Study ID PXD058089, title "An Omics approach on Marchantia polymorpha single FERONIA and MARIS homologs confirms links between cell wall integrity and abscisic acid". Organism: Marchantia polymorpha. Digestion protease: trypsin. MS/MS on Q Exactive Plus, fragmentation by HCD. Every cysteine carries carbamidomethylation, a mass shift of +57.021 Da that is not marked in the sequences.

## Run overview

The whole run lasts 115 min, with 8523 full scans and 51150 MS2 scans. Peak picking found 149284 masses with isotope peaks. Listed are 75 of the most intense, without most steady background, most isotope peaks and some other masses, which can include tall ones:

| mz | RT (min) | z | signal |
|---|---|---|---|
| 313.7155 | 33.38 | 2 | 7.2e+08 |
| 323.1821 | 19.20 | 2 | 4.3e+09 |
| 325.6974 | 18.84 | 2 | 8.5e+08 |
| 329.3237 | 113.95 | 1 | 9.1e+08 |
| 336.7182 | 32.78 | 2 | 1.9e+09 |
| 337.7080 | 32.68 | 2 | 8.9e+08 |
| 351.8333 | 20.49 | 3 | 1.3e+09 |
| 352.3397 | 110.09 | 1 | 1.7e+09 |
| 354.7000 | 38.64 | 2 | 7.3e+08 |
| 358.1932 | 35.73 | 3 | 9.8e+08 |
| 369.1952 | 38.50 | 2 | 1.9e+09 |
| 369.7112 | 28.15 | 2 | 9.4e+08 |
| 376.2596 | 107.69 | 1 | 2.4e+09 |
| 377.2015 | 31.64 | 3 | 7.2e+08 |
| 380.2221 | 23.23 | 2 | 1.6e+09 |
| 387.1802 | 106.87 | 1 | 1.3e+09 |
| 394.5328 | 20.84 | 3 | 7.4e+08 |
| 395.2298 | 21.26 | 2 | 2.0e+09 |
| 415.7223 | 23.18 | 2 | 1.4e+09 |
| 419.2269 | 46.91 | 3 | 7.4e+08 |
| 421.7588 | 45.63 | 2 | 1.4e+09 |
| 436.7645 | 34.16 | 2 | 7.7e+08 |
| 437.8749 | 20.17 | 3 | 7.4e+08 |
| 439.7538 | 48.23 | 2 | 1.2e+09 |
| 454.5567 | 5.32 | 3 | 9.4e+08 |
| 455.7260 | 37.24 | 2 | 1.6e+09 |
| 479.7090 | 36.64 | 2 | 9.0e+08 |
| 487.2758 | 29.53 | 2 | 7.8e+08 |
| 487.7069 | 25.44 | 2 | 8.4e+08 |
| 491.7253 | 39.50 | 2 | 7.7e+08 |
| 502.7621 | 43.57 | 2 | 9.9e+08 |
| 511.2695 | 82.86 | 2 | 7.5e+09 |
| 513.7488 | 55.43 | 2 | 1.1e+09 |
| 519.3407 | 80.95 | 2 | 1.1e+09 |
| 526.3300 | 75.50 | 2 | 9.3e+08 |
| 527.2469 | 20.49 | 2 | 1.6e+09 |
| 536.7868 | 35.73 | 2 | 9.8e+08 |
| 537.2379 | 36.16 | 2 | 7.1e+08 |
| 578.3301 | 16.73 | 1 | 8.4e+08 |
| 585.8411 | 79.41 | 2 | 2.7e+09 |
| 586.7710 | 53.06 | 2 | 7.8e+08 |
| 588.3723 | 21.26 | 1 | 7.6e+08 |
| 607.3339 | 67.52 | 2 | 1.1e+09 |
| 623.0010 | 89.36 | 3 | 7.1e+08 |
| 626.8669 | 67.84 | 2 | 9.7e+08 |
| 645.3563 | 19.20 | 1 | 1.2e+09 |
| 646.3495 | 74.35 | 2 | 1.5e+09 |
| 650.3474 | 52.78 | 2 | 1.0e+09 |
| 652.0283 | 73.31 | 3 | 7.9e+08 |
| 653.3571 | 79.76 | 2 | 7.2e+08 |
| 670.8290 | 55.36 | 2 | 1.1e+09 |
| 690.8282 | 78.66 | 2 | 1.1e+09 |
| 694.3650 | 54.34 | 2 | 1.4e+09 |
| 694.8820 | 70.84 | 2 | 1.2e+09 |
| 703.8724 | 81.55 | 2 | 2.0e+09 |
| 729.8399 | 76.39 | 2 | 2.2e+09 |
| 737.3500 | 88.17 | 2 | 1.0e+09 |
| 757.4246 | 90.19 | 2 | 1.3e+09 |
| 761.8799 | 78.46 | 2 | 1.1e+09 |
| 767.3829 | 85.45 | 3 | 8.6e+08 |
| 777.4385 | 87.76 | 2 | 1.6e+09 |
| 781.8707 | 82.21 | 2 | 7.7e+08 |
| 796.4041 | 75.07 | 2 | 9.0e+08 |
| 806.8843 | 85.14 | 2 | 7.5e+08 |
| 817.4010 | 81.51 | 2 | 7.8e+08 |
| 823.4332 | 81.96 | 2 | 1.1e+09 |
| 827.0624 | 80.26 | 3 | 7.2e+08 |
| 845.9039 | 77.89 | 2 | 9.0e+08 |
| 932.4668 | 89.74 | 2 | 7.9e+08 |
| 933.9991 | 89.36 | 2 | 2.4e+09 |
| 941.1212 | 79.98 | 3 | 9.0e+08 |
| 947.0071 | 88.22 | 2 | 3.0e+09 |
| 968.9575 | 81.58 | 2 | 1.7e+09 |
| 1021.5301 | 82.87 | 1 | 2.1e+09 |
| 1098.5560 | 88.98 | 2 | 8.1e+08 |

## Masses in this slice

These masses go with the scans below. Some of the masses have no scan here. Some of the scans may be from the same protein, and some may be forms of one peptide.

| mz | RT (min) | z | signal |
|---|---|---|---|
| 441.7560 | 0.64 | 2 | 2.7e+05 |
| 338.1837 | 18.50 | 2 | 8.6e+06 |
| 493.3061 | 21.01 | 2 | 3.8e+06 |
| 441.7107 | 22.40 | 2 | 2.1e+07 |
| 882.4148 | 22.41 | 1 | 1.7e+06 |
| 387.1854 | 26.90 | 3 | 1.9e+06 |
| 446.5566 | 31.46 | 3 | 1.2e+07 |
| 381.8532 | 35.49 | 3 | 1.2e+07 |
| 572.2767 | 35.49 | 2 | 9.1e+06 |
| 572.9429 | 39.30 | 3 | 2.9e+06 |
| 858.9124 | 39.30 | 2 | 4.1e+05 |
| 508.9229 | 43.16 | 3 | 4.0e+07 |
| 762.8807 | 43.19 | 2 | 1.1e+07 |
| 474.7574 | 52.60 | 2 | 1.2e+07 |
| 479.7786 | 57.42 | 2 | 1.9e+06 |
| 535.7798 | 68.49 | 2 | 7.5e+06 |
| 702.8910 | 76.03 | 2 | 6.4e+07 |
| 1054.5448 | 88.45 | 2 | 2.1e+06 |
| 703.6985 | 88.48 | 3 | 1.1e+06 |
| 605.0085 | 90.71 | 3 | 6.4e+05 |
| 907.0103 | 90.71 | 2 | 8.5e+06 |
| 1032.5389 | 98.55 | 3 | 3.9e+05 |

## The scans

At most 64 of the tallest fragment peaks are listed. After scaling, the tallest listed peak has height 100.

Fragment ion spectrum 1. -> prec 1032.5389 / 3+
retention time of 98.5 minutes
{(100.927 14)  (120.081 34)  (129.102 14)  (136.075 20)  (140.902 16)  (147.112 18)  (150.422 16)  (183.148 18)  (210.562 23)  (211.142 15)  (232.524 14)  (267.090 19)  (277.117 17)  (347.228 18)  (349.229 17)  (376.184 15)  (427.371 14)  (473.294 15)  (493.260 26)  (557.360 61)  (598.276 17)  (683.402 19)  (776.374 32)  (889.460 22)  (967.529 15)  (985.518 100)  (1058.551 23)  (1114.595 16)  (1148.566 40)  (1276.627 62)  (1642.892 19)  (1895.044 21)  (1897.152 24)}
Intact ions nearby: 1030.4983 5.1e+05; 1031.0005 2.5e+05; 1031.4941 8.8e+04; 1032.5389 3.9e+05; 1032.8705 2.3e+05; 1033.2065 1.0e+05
Best match: unidentified

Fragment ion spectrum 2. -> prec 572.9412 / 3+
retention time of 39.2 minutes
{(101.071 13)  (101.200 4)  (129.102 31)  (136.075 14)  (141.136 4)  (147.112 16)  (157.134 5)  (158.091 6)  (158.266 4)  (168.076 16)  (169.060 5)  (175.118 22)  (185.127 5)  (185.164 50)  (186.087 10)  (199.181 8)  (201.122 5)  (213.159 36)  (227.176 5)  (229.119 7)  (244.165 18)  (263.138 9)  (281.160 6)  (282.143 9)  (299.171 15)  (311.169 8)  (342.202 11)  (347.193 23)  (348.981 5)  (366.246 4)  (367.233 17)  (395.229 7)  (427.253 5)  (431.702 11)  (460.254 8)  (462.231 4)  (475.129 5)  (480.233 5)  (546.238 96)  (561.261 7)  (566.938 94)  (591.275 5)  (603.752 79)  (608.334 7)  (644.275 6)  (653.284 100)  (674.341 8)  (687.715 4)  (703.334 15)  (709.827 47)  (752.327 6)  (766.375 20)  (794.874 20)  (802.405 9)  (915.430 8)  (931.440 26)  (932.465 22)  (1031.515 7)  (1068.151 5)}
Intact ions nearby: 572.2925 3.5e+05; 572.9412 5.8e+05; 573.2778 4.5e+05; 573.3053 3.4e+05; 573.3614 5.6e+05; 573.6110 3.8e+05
Best match: QGLIVDGGDRDEEGTR
Estimated confidence: 99%
Protein: AUGMIN subunit 7 (AXG93_3102s1180, A0A176WA45)
Matched peaks: 175.118 [y1]; 462.231 [y4]; 591.275 [y5]; 431.702 [y7 2+]; 546.238 [y10 2+]; 603.752 [y11 2+]; 653.284 [y12 2+]; 709.827 [y13 2+]; 766.375 [y14 2+]; 794.874 [y15 2+]; 186.087 [b2]; 299.171 [b3]; 644.275 [y12-H2O 2+]; 168.076 [b2-H2O]; 169.060 [b2-NH3]; 281.160 [b3-H2O]; 282.143 [b3-NH3]; 395.229 [b4-NH3]; 608.334 [b6-H2O]; 101.071 [a1]; 158.091 [a2]; 566.938 [parent-H2O 3+]; 185.164 [internal-IV-CO]; 199.181 [internal-LI-CO]; 213.159 [internal-IV]; 227.176 [internal-LI]

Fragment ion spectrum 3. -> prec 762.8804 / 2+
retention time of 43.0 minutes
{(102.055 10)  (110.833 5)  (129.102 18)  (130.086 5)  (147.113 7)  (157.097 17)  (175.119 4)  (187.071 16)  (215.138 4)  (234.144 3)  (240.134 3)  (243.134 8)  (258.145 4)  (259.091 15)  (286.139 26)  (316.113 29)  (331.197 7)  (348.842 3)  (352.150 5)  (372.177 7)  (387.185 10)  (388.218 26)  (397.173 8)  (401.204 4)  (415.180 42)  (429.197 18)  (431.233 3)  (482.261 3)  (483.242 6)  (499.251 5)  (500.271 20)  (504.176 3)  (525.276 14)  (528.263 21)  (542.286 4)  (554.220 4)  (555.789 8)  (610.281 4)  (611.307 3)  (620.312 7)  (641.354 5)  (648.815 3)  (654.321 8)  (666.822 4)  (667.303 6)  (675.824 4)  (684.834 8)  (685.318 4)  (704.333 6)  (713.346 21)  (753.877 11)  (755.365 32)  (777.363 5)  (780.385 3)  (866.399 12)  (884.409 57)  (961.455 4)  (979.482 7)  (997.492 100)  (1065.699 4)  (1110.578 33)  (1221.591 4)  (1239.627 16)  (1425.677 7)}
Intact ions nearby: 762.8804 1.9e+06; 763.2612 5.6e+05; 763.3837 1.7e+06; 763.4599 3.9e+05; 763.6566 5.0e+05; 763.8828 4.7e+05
Best match: VGEEIIETEHGPSK
Estimated confidence: 99%
Protein: CN hydrolase domain-containing protein (AXG93_4461s1350, A0A176WS86)
Matched peaks: 147.113 [y1]; 234.144 [y2]; 331.197 [y3]; 388.218 [y4]; 525.276 [y5]; 654.321 [y6]; 755.365 [y7]; 884.409 [y8]; 997.492 [y9]; 499.251 [y9 2+]; 1110.578 [y10]; 555.789 [y10 2+]; 1239.627 [y11]; 620.312 [y11 2+]; 684.834 [y12 2+]; 1425.677 [y13]; 713.346 [y13 2+]; 157.097 [b2]; 286.139 [b3]; 415.180 [b4]; 528.263 [b5]; 641.354 [b6]; 130.086 [y1-NH3]; 866.399 [y8-H2O]; 979.482 [y9-H2O]; 611.307 [y11-H2O 2+]; 675.824 [y12-H2O 2+]; 704.333 [y13-H2O 2+]; 397.173 [b4-H2O]; 129.102 [a2]; 258.145 [a3]; 387.185 [a4]; 500.271 [a5]; 753.877 [parent-H2O 2+]; 187.071 [internal-GE]; 215.138 [internal-EI-CO]; 243.134 [internal-EI]; 259.091 [internal-EE]; 316.113 [internal-GEE]; 372.177 [internal-EEI]; 429.197 [internal-GEEI]; 102.055 [imm. E]

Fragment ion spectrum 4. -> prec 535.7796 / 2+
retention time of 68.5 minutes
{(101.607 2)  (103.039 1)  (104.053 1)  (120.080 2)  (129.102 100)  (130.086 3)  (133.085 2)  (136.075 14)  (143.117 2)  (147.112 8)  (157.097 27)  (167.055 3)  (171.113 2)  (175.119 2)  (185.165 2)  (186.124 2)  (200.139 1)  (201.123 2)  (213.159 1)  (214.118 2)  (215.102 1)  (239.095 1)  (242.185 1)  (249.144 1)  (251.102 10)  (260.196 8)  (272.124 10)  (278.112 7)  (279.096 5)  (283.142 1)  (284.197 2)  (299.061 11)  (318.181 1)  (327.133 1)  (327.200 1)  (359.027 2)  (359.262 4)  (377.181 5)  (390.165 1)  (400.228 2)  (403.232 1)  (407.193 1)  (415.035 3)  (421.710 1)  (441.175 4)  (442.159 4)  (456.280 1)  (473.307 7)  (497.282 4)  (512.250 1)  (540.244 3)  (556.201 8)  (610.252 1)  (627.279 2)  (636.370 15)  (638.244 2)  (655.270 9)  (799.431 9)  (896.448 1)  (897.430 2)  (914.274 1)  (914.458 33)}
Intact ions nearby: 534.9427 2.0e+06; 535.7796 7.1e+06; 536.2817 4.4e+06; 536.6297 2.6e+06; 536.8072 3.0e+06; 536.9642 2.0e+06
Best match: GVDYYNVLK
Estimated confidence: 99%
Protein: J domain-containing protein (AXG93_1550s1170, A0A176WRH1)
Matched peaks: 147.112 [y1]; 260.196 [y2]; 359.262 [y3]; 473.307 [y4]; 636.370 [y5]; 799.431 [y6]; 914.458 [y7]; 157.097 [b2]; 272.124 [b3]; 130.086 [y1-NH3]; 242.185 [y2-H2O]; 456.280 [y4-NH3]; 896.448 [y7-H2O]; 897.430 [y7-NH3]; 129.102 [a2]; 185.165 [internal-VL-CO]; 186.124 [internal-NV-CO]; 213.159 [internal-VL]; 214.118 [internal-NV]; 215.102 [internal-VD]; 251.102 [internal-DY-CO]; 278.112 [internal-YN]; 279.096 [internal-DY]; 327.133 [internal-YY]; 327.200 [internal-NVL]; 377.181 [internal-YNV]; 441.175 [internal-YYN]; 442.159 [internal-DYY]; 540.244 [internal-YYNV]; 556.201 [internal-DYYN]; 136.075 [imm. Y]

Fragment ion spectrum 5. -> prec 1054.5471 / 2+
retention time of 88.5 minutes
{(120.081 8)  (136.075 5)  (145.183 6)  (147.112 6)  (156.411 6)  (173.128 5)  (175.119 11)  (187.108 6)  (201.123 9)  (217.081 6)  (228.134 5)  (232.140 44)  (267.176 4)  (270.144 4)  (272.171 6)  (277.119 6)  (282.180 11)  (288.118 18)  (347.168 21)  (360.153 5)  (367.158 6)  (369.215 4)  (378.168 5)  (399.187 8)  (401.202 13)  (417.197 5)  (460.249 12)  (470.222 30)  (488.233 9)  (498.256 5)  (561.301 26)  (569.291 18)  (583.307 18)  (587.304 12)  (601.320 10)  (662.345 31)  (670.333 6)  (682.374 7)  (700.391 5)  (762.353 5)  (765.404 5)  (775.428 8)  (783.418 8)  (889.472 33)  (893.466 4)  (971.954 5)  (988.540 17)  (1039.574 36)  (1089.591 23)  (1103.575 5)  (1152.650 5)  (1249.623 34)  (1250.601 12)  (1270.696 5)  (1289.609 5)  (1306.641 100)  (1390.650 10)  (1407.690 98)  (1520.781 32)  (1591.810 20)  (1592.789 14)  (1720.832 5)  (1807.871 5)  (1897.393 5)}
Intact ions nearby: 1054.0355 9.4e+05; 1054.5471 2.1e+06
Best match: VSLSEALTGCTVNLTTLDGR selected as M+1
Estimated confidence: 90%
Protein: J domain-containing protein (AXG93_1550s1170, A0A176WRH1)
Matched peaks: 175.119 [y1]; 232.140 [y2]; 347.168 [y3]; 460.249 [y4]; 561.301 [y5]; 662.345 [y6]; 775.428 [y7]; 889.472 [y8]; 988.540 [y9]; 1089.591 [y10]; 1249.623 [y11]; 1306.641 [y12]; 1407.690 [y13]; 1520.781 [y14]; 1591.810 [y15]; 1720.832 [y16]; 1807.871 [y17]; 187.108 [b2]; 587.304 [b6]; 700.391 [b7]; 1289.609 [y12-NH3]; 1390.650 [y13-NH3]; 282.180 [b3-H2O]; 369.215 [b4-H2O]; 498.256 [b5-H2O]; 569.291 [b6-H2O]; 682.374 [b7-H2O]; 783.418 [b8-H2O]; 173.128 [internal-SL-CO]; 201.123 [internal-SL]; 217.081 [internal-SE]; 228.134 [internal-NL]; 288.118 [internal-SEA]; 401.202 [internal-LSEA]; 417.197 [internal-SLSE]

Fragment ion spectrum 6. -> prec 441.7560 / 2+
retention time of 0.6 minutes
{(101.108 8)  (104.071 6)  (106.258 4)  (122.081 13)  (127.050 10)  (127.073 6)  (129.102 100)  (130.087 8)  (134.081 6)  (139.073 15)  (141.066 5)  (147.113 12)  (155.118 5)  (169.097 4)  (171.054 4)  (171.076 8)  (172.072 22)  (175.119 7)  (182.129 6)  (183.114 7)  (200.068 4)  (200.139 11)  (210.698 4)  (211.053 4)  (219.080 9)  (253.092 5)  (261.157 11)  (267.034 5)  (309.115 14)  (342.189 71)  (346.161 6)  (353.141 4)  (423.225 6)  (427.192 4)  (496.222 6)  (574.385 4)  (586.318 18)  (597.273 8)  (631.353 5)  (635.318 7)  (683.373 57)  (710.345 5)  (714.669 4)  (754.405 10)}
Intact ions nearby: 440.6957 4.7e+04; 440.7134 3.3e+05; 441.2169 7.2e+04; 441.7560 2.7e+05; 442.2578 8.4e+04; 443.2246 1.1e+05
Best match: KAPPVENK
Estimated confidence: 99%
Protein: J domain-containing protein (AXG93_1550s1170, A0A176WRH1)
Matched peaks: 147.113 [y1]; 261.157 [y2]; 586.318 [y5]; 683.373 [y6]; 342.189 [y6 2+]; 754.405 [y7]; 200.139 [b2]; 129.102 [y1-H2O]; 130.087 [y1-NH3]; 182.129 [b2-H2O]; 183.114 [b2-NH3]; 101.108 [a1]; 169.097 [internal-AP]; 423.225 [internal-PPVE]

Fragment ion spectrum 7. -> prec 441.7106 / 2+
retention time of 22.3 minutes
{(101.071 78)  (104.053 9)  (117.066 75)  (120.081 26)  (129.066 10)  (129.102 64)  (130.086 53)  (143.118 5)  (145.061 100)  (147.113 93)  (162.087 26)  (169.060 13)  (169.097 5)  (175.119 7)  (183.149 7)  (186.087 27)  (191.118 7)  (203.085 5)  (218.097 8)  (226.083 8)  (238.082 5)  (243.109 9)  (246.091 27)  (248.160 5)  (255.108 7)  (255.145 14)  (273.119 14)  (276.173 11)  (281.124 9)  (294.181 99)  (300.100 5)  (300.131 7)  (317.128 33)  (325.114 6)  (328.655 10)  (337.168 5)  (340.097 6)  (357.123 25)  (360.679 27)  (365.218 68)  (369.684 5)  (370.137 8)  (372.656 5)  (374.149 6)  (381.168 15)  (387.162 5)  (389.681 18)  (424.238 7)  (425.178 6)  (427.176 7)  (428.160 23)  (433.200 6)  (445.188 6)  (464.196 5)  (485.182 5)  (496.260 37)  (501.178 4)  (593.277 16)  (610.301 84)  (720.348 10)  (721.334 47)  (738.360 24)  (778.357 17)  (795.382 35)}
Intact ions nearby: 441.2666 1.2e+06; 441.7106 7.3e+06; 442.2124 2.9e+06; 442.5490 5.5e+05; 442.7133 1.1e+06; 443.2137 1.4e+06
Best match: SGQNMAFK
Estimated confidence: 99%
Protein: Small ribosomal subunit protein uS7c (rps7, P06360)
Matched peaks: 147.113 [y1]; 294.181 [y2]; 365.218 [y3]; 496.260 [y4]; 610.301 [y5]; 738.360 [y6]; 369.684 [y6 2+]; 795.382 [y7]; 145.061 [b2]; 273.119 [b3]; 387.162 [b4]; 129.102 [y1-H2O]; 130.086 [y1-NH3]; 276.173 [y2-H2O]; 593.277 [y5-NH3]; 721.334 [y6-NH3]; 778.357 [y7-NH3]; 389.681 [y7-NH3 2+]; 255.108 [b3-H2O]; 370.137 [b4-NH3]; 501.178 [b5-NH3]; 117.066 [a2]; 433.200 [parent-NH3 2+]; 186.087 [internal-GQ]; 203.085 [internal-MA]; 218.097 [internal-NM-CO]; 243.109 [internal-QN]; 246.091 [internal-NM]; 300.131 [internal-GQN]; 317.128 [internal-NMA]; 374.149 [internal-QNM]; 445.188 [internal-QNMA]; 464.196 [internal-NMAF]; 101.071 [imm. Q]; 104.053 [imm. M]; 120.081 [imm. F]

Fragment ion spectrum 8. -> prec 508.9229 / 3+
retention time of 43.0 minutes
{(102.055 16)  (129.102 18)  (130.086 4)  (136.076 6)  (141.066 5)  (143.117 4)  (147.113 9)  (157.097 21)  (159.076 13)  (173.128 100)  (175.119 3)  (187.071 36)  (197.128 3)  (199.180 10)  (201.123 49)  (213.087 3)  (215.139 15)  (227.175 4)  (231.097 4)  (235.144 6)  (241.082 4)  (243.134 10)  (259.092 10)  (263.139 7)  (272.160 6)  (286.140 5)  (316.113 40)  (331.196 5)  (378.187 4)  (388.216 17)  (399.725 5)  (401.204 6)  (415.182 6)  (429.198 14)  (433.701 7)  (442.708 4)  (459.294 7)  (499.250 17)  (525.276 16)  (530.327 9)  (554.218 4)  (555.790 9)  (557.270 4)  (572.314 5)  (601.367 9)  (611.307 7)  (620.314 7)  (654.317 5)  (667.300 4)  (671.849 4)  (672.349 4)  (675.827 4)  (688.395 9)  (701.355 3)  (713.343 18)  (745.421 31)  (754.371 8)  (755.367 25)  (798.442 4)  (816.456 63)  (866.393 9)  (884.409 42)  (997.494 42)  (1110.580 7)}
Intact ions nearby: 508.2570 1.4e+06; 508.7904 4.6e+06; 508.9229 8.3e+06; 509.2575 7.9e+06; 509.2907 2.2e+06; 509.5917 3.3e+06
The same neutral mass as scan 3, in a different charge state and at about the same time. Recurring here: scan 3's y7, y8, y9, y9 2+, y10, y10 2+, y11 2+ and y13 2+.
Best match: VGEEIIETEHGPSK
Estimated confidence: 99%
Protein: CN hydrolase domain-containing protein (AXG93_4461s1350, A0A176WS86)
Matched peaks: 147.113 [y1]; 331.196 [y3]; 388.216 [y4]; 525.276 [y5]; 263.139 [y5 2+]; 654.317 [y6]; 755.367 [y7]; 378.187 [y7 2+]; 884.409 [y8]; 442.708 [y8 2+]; 997.494 [y9]; 499.250 [y9 2+]; 1110.580 [y10]; 555.790 [y10 2+]; 620.314 [y11 2+]; 713.343 [y13 2+]; 157.097 [b2]; 286.140 [b3]; 415.182 [b4]; 130.086 [y1-NH3]; 866.393 [y8-H2O]; 433.701 [y8-H2O 2+]; 611.307 [y11-H2O 2+]; 675.827 [y12-H2O 2+]; 129.102 [a2]; 316.113 [internal-GEE]; 429.198 [internal-GEEI]; 102.055 [imm. E]

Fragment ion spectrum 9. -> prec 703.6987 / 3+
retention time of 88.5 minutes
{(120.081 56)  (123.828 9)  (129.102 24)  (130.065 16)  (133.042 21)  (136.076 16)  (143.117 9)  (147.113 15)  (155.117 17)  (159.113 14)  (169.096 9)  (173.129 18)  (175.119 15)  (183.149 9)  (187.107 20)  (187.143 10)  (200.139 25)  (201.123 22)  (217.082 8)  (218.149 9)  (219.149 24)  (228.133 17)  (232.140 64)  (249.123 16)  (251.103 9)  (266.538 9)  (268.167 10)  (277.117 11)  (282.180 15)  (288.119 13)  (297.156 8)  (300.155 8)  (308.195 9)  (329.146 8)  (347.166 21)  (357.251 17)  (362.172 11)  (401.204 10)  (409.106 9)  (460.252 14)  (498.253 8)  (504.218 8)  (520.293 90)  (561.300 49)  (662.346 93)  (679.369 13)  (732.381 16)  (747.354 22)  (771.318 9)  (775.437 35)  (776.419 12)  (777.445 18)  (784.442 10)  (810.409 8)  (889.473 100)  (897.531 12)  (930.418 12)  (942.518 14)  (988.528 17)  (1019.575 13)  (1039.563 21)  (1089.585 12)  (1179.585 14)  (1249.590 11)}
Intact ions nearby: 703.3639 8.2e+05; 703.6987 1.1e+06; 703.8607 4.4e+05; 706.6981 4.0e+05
Best match: VSLSEALTGCTVNLTTLDGR selected as M+2
Estimated confidence: 99%
Protein: J domain-containing protein (AXG93_1550s1170, A0A176WRH1)
Matched peaks: 175.119 [y1]; 232.140 [y2]; 347.166 [y3]; 460.252 [y4]; 561.300 [y5]; 662.346 [y6]; 775.437 [y7]; 889.473 [y8]; 988.528 [y9]; 1089.585 [y10]; 187.107 [b2]; 169.096 [b2-H2O]; 282.180 [b3-H2O]; 498.253 [b5-H2O]; 159.113 [a2]; 288.119 [internal-SEA]; 401.204 [internal-LSEA]; 133.042 [imm. C(cam)]

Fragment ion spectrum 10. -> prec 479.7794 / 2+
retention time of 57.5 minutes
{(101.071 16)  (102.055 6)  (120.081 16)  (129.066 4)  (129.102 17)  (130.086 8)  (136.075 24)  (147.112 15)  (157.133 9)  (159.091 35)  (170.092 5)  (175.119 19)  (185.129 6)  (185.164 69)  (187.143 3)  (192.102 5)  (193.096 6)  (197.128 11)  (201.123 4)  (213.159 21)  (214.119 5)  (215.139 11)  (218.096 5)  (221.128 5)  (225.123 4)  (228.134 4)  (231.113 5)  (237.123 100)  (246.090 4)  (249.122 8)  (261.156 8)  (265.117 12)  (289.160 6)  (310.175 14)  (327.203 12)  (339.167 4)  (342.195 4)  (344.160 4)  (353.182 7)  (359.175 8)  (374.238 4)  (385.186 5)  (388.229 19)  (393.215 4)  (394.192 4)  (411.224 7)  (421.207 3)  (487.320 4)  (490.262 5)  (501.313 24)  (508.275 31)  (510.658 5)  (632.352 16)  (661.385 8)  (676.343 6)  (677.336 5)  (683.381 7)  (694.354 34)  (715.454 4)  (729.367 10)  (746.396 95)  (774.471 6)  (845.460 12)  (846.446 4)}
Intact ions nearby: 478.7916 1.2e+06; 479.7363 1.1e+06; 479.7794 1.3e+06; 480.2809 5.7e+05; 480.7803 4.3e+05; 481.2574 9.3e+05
Best match: LVNMLVNR
Estimated confidence: 99%
Protein: Small ribosomal subunit protein uS7c (rps7, P06360)
Matched peaks: 175.119 [y1]; 289.160 [y2]; 388.229 [y3]; 501.313 [y4]; 632.352 [y5]; 746.396 [y6]; 845.460 [y7]; 213.159 [b2]; 327.203 [b3]; 729.367 [y6-NH3]; 310.175 [b3-NH3]; 185.164 [a2]; 359.175 [internal-NML]

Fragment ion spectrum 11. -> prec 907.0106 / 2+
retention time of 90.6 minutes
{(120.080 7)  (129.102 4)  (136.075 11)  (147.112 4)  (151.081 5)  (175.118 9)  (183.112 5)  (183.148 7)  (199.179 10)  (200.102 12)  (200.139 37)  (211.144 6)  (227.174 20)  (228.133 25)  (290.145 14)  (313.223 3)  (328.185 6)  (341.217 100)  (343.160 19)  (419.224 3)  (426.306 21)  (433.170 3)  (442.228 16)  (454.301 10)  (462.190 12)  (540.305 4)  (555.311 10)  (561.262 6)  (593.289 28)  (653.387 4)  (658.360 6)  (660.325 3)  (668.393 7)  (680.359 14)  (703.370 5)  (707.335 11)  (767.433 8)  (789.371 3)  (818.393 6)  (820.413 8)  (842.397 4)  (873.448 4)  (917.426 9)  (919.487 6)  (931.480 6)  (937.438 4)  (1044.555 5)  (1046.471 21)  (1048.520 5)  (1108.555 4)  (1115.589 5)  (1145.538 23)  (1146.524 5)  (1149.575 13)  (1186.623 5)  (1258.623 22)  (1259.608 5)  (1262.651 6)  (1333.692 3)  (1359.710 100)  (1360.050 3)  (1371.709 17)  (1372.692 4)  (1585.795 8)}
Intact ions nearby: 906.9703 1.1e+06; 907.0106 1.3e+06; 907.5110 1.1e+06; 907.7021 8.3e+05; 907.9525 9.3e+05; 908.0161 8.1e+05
Best match: LLNIPITEVINPGYEK
Estimated confidence: 99%
Protein: J domain-containing protein (AXG93_1550s1170, A0A176WRH1)
Matched peaks: 147.112 [y1]; 593.289 [y5]; 707.335 [y6]; 820.413 [y7]; 919.487 [y8]; 1048.520 [y9]; 1149.575 [y10]; 1262.651 [y11]; 1359.710 [y12]; 680.359 [y12 2+]; 227.174 [b2]; 341.217 [b3]; 454.301 [b4]; 129.102 [y1-H2O]; 199.179 [a2]; 313.223 [a3]; 426.306 [a4]; 183.148 [internal-IP-CO]; 200.139 [internal-LN-CO]; 211.144 [internal-IP]; 228.133 [internal-LN]; 653.387 [internal-PITEVI]; 136.075 [imm. Y]

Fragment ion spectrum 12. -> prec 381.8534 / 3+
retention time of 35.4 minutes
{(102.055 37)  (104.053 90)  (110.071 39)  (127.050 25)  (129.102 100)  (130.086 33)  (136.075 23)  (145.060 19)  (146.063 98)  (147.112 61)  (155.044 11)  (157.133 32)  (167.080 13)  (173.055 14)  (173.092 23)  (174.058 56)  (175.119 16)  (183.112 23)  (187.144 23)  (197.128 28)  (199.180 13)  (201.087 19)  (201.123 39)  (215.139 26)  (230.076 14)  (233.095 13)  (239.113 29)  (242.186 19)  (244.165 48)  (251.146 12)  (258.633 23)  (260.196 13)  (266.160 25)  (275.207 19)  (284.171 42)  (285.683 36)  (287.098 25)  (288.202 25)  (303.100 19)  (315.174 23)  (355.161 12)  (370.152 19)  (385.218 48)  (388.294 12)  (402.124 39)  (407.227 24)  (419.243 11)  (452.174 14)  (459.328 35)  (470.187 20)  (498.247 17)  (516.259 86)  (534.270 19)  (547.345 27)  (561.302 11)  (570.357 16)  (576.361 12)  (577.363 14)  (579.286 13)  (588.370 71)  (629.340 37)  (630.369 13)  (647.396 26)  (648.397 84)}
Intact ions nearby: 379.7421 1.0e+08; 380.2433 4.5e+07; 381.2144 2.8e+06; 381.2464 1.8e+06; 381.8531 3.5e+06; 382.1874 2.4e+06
Best match: DGNDLIMTHK
Estimated confidence: 99%
Protein: J domain-containing protein (AXG93_1550s1170, A0A176WRH1)
Matched peaks: 147.112 [y1]; 284.171 [y2]; 385.218 [y3]; 516.259 [y4]; 258.633 [y4 2+]; 629.340 [y5]; 315.174 [y5 2+]; 173.055 [b2]; 287.098 [b3]; 402.124 [b4]; 129.102 [y1-H2O]; 130.086 [y1-NH3]; 266.160 [y2-H2O]; 498.247 [y4-H2O]; 155.044 [b2-H2O]; 145.060 [a2]; 370.152 [internal-MTH]; 104.053 [imm. M]; 110.071 [imm. H]

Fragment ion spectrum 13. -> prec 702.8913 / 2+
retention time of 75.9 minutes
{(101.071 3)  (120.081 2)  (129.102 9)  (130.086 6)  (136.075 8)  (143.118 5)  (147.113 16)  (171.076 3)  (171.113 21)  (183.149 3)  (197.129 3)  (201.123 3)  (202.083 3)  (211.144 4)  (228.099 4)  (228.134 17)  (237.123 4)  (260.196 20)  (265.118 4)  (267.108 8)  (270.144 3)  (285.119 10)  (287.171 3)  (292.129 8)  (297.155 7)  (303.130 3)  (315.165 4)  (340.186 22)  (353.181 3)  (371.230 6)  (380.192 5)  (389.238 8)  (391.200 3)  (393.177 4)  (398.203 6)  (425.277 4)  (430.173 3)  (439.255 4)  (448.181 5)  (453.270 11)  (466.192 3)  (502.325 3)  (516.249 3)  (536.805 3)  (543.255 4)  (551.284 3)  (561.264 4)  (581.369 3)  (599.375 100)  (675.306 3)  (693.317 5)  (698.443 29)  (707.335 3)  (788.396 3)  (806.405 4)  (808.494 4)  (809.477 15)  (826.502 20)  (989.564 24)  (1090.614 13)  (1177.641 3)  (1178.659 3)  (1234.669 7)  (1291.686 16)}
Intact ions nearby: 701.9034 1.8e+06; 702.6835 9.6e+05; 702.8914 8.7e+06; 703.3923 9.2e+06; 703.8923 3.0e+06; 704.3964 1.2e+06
Best match: IGGSTYQVPLEIK
Estimated confidence: 99%
Protein: a variant or close relative of Small ribosomal subunit protein uS7c (rps7, P06360)
Matched peaks: 147.113 [y1]; 260.196 [y2]; 389.238 [y3]; 502.325 [y4]; 599.375 [y5]; 698.443 [y6]; 826.502 [y7]; 989.564 [y8]; 1090.614 [y9]; 1177.641 [y10]; 1234.669 [y11]; 1291.686 [y12]; 171.113 [b2]; 228.134 [b3]; 315.165 [b4]; 707.335 [b7]; 806.405 [b8]; 129.102 [y1-H2O]; 130.086 [y1-NH3]; 371.230 [y3-H2O]; 581.369 [y5-H2O]; 808.494 [y7-H2O]; 809.477 [y7-NH3]; 536.805 [y9-H2O 2+]; 297.155 [b4-H2O]; 398.203 [b5-H2O]; 561.264 [b6-H2O]; 788.396 [b8-H2O]; 143.118 [a2]; 287.171 [a4]; 183.149 [internal-PL-CO]; 197.129 [internal-VP]; 202.083 [internal-GGS]; 211.144 [internal-PL]; 237.123 [internal-TY-CO]; 265.118 [internal-TY]; 292.129 [internal-YQ]; 303.130 [internal-GGST]; 340.186 [internal-PLE]; 393.177 [internal-TYQ]; 439.255 [internal-VPLE]; 453.270 [internal-PLEI]; 101.071 [imm. Q]; 136.075 [imm. Y]

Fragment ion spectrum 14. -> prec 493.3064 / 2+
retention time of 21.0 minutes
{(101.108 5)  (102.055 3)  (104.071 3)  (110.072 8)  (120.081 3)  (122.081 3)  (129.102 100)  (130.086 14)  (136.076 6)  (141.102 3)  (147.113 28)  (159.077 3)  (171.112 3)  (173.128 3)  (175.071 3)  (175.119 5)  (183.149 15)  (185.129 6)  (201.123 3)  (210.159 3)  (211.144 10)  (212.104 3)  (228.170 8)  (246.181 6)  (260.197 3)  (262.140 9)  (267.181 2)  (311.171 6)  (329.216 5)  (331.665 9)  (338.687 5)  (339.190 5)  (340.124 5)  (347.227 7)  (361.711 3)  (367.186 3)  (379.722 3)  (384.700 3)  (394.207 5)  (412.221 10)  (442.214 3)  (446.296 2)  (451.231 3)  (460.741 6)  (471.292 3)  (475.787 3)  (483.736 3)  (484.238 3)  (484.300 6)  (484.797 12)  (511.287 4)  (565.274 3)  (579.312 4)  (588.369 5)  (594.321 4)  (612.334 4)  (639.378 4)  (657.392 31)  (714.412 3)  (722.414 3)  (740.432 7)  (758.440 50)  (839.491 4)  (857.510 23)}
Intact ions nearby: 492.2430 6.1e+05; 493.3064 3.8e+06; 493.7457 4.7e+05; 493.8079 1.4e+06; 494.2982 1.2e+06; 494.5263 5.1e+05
Best match: KVTPNVTVK
Estimated confidence: 99%
Protein: Small ribosomal subunit protein uS7c (rps7, P06360)
Matched peaks: 147.113 [y1]; 246.181 [y2]; 347.227 [y3]; 446.296 [y4]; 657.392 [y6]; 758.440 [y7]; 379.722 [y7 2+]; 857.510 [y8]; 228.170 [b2]; 329.216 [b3]; 639.378 [b6]; 740.432 [b7]; 839.491 [b8]; 129.102 [y1-H2O]; 130.086 [y1-NH3]; 210.159 [b2-H2O]; 211.144 [b2-NH3]; 722.414 [b7-H2O]; 361.711 [b7-H2O 2+]; 101.108 [a1]; 484.300 [parent-H2O 2+]; 484.797 [parent-NH3 2+]; 173.128 [internal-VT-CO]; 201.123 [internal-VT]; 212.104 [internal-PN]; 311.171 [internal-PNV]; 412.221 [internal-VTPN]; 511.287 [internal-PNVTV]

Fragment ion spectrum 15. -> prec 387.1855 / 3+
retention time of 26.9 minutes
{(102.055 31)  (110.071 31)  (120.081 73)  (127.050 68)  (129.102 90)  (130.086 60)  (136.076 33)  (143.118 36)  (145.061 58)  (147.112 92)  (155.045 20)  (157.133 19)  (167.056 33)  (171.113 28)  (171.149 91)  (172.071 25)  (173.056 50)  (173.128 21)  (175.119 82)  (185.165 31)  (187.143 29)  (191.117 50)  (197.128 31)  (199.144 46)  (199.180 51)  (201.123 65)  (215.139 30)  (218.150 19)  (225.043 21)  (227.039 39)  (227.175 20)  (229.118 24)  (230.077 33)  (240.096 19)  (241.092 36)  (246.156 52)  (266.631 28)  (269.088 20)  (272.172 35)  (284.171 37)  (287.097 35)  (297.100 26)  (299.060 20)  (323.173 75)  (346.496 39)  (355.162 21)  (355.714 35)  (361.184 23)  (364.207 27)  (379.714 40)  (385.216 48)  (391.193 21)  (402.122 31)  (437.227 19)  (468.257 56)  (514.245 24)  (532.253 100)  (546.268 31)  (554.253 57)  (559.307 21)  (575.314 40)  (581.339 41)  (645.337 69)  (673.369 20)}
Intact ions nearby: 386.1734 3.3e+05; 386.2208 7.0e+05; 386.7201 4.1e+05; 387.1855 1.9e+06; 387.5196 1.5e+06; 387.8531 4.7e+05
Against scan 12, the neutral mass is about 16.00 Da heavier. Shared peaks include scan 12's b2, b3, b4, y1, y2 and y3. Shifted by that mass, divided by the ion's charge: scan 12's y4 to 532.253, y4 2+ to 266.631, y5 to 645.337, y5 2+ to 323.173.
Best match: DGNDLIM[Oxidation]THK
Estimated confidence: 99%
Protein: J domain-containing protein (AXG93_1550s1170, A0A176WRH1)
Matched peaks: 147.112 [y1]; 284.171 [y2]; 385.216 [y3]; 532.253 [y4]; 266.631 [y4 2+]; 645.337 [y5]; 323.173 [y5 2+]; 379.714 [y6 2+]; 437.227 [y7 2+]; 173.056 [b2]; 287.097 [b3]; 402.122 [b4]; 129.102 [y1-H2O]; 130.086 [y1-NH3]; 468.257 [y4-CH4SO]; 514.245 [y4-H2O]; 581.339 [y5-CH4SO]; 155.045 [b2-H2O]; 269.088 [b3-H2O]; 145.061 [a2]; 110.071 [imm. H]

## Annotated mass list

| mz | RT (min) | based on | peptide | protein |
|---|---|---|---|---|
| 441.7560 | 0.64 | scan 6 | KAPPVENK | J domain-containing protein (A0A176WRH1) |
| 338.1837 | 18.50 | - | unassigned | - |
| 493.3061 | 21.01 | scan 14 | KVTPNVTVK | rps7 |
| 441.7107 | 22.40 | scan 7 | SGQNMAFK | rps7 |
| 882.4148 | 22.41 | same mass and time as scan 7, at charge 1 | SGQNMAFK | rps7 |
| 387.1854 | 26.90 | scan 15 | DGNDLIM[Oxidation]THK | J domain-containing protein (A0A176WRH1) |
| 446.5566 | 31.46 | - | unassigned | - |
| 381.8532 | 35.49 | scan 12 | DGNDLIMTHK | J domain-containing protein (A0A176WRH1) |
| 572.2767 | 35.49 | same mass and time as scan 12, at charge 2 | DGNDLIMTHK | J domain-containing protein (A0A176WRH1) |
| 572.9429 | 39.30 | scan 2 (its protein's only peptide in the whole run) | QGLIVDGGDRDEEGTR | AUGMIN subunit 7 (A0A176WA45) (rests on one peptide) |
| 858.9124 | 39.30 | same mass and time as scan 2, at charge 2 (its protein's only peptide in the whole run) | QGLIVDGGDRDEEGTR | AUGMIN subunit 7 (A0A176WA45) (rests on one peptide) |
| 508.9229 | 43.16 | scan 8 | VGEEIIETEHGPSK | CN hydrolase domain-containing protein (A0A176WS86) |
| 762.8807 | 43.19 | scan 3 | VGEEIIETEHGPSK | CN hydrolase domain-containing protein (A0A176WS86) |
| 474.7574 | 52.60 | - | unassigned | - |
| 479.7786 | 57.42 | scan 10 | LVNMLVNR | rps7 |
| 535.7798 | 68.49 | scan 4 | GVDYYNVLK | J domain-containing protein (A0A176WRH1) |
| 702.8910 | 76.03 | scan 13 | IGGSTYQVPLEIK | a variant or close relative of rps7 |
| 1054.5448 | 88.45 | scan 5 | VSLSEALTGCTVNLTTLDGR selected as M+1 | J domain-containing protein (A0A176WRH1) |
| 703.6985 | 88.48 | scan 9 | VSLSEALTGCTVNLTTLDGR selected as M+2 | J domain-containing protein (A0A176WRH1) |
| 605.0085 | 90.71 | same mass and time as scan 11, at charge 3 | LLNIPITEVINPGYEK | J domain-containing protein (A0A176WRH1) |
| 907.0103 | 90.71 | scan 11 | LLNIPITEVINPGYEK | J domain-containing protein (A0A176WRH1) |
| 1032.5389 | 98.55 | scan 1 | unassigned | - |

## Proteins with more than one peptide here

- Scans 4, 5, 6, 9, 11, 12 and 15: 5 peptides of J domain-containing protein (AXG93_1550s1170, A0A176WRH1). These scans cover residues 211-219, 373-380 and 462-507 of its 554 residues.
- Scans 7, 10, 13 and 14: 4 peptides of Small ribosomal subunit protein uS7c (rps7, P06360) or of its close relatives.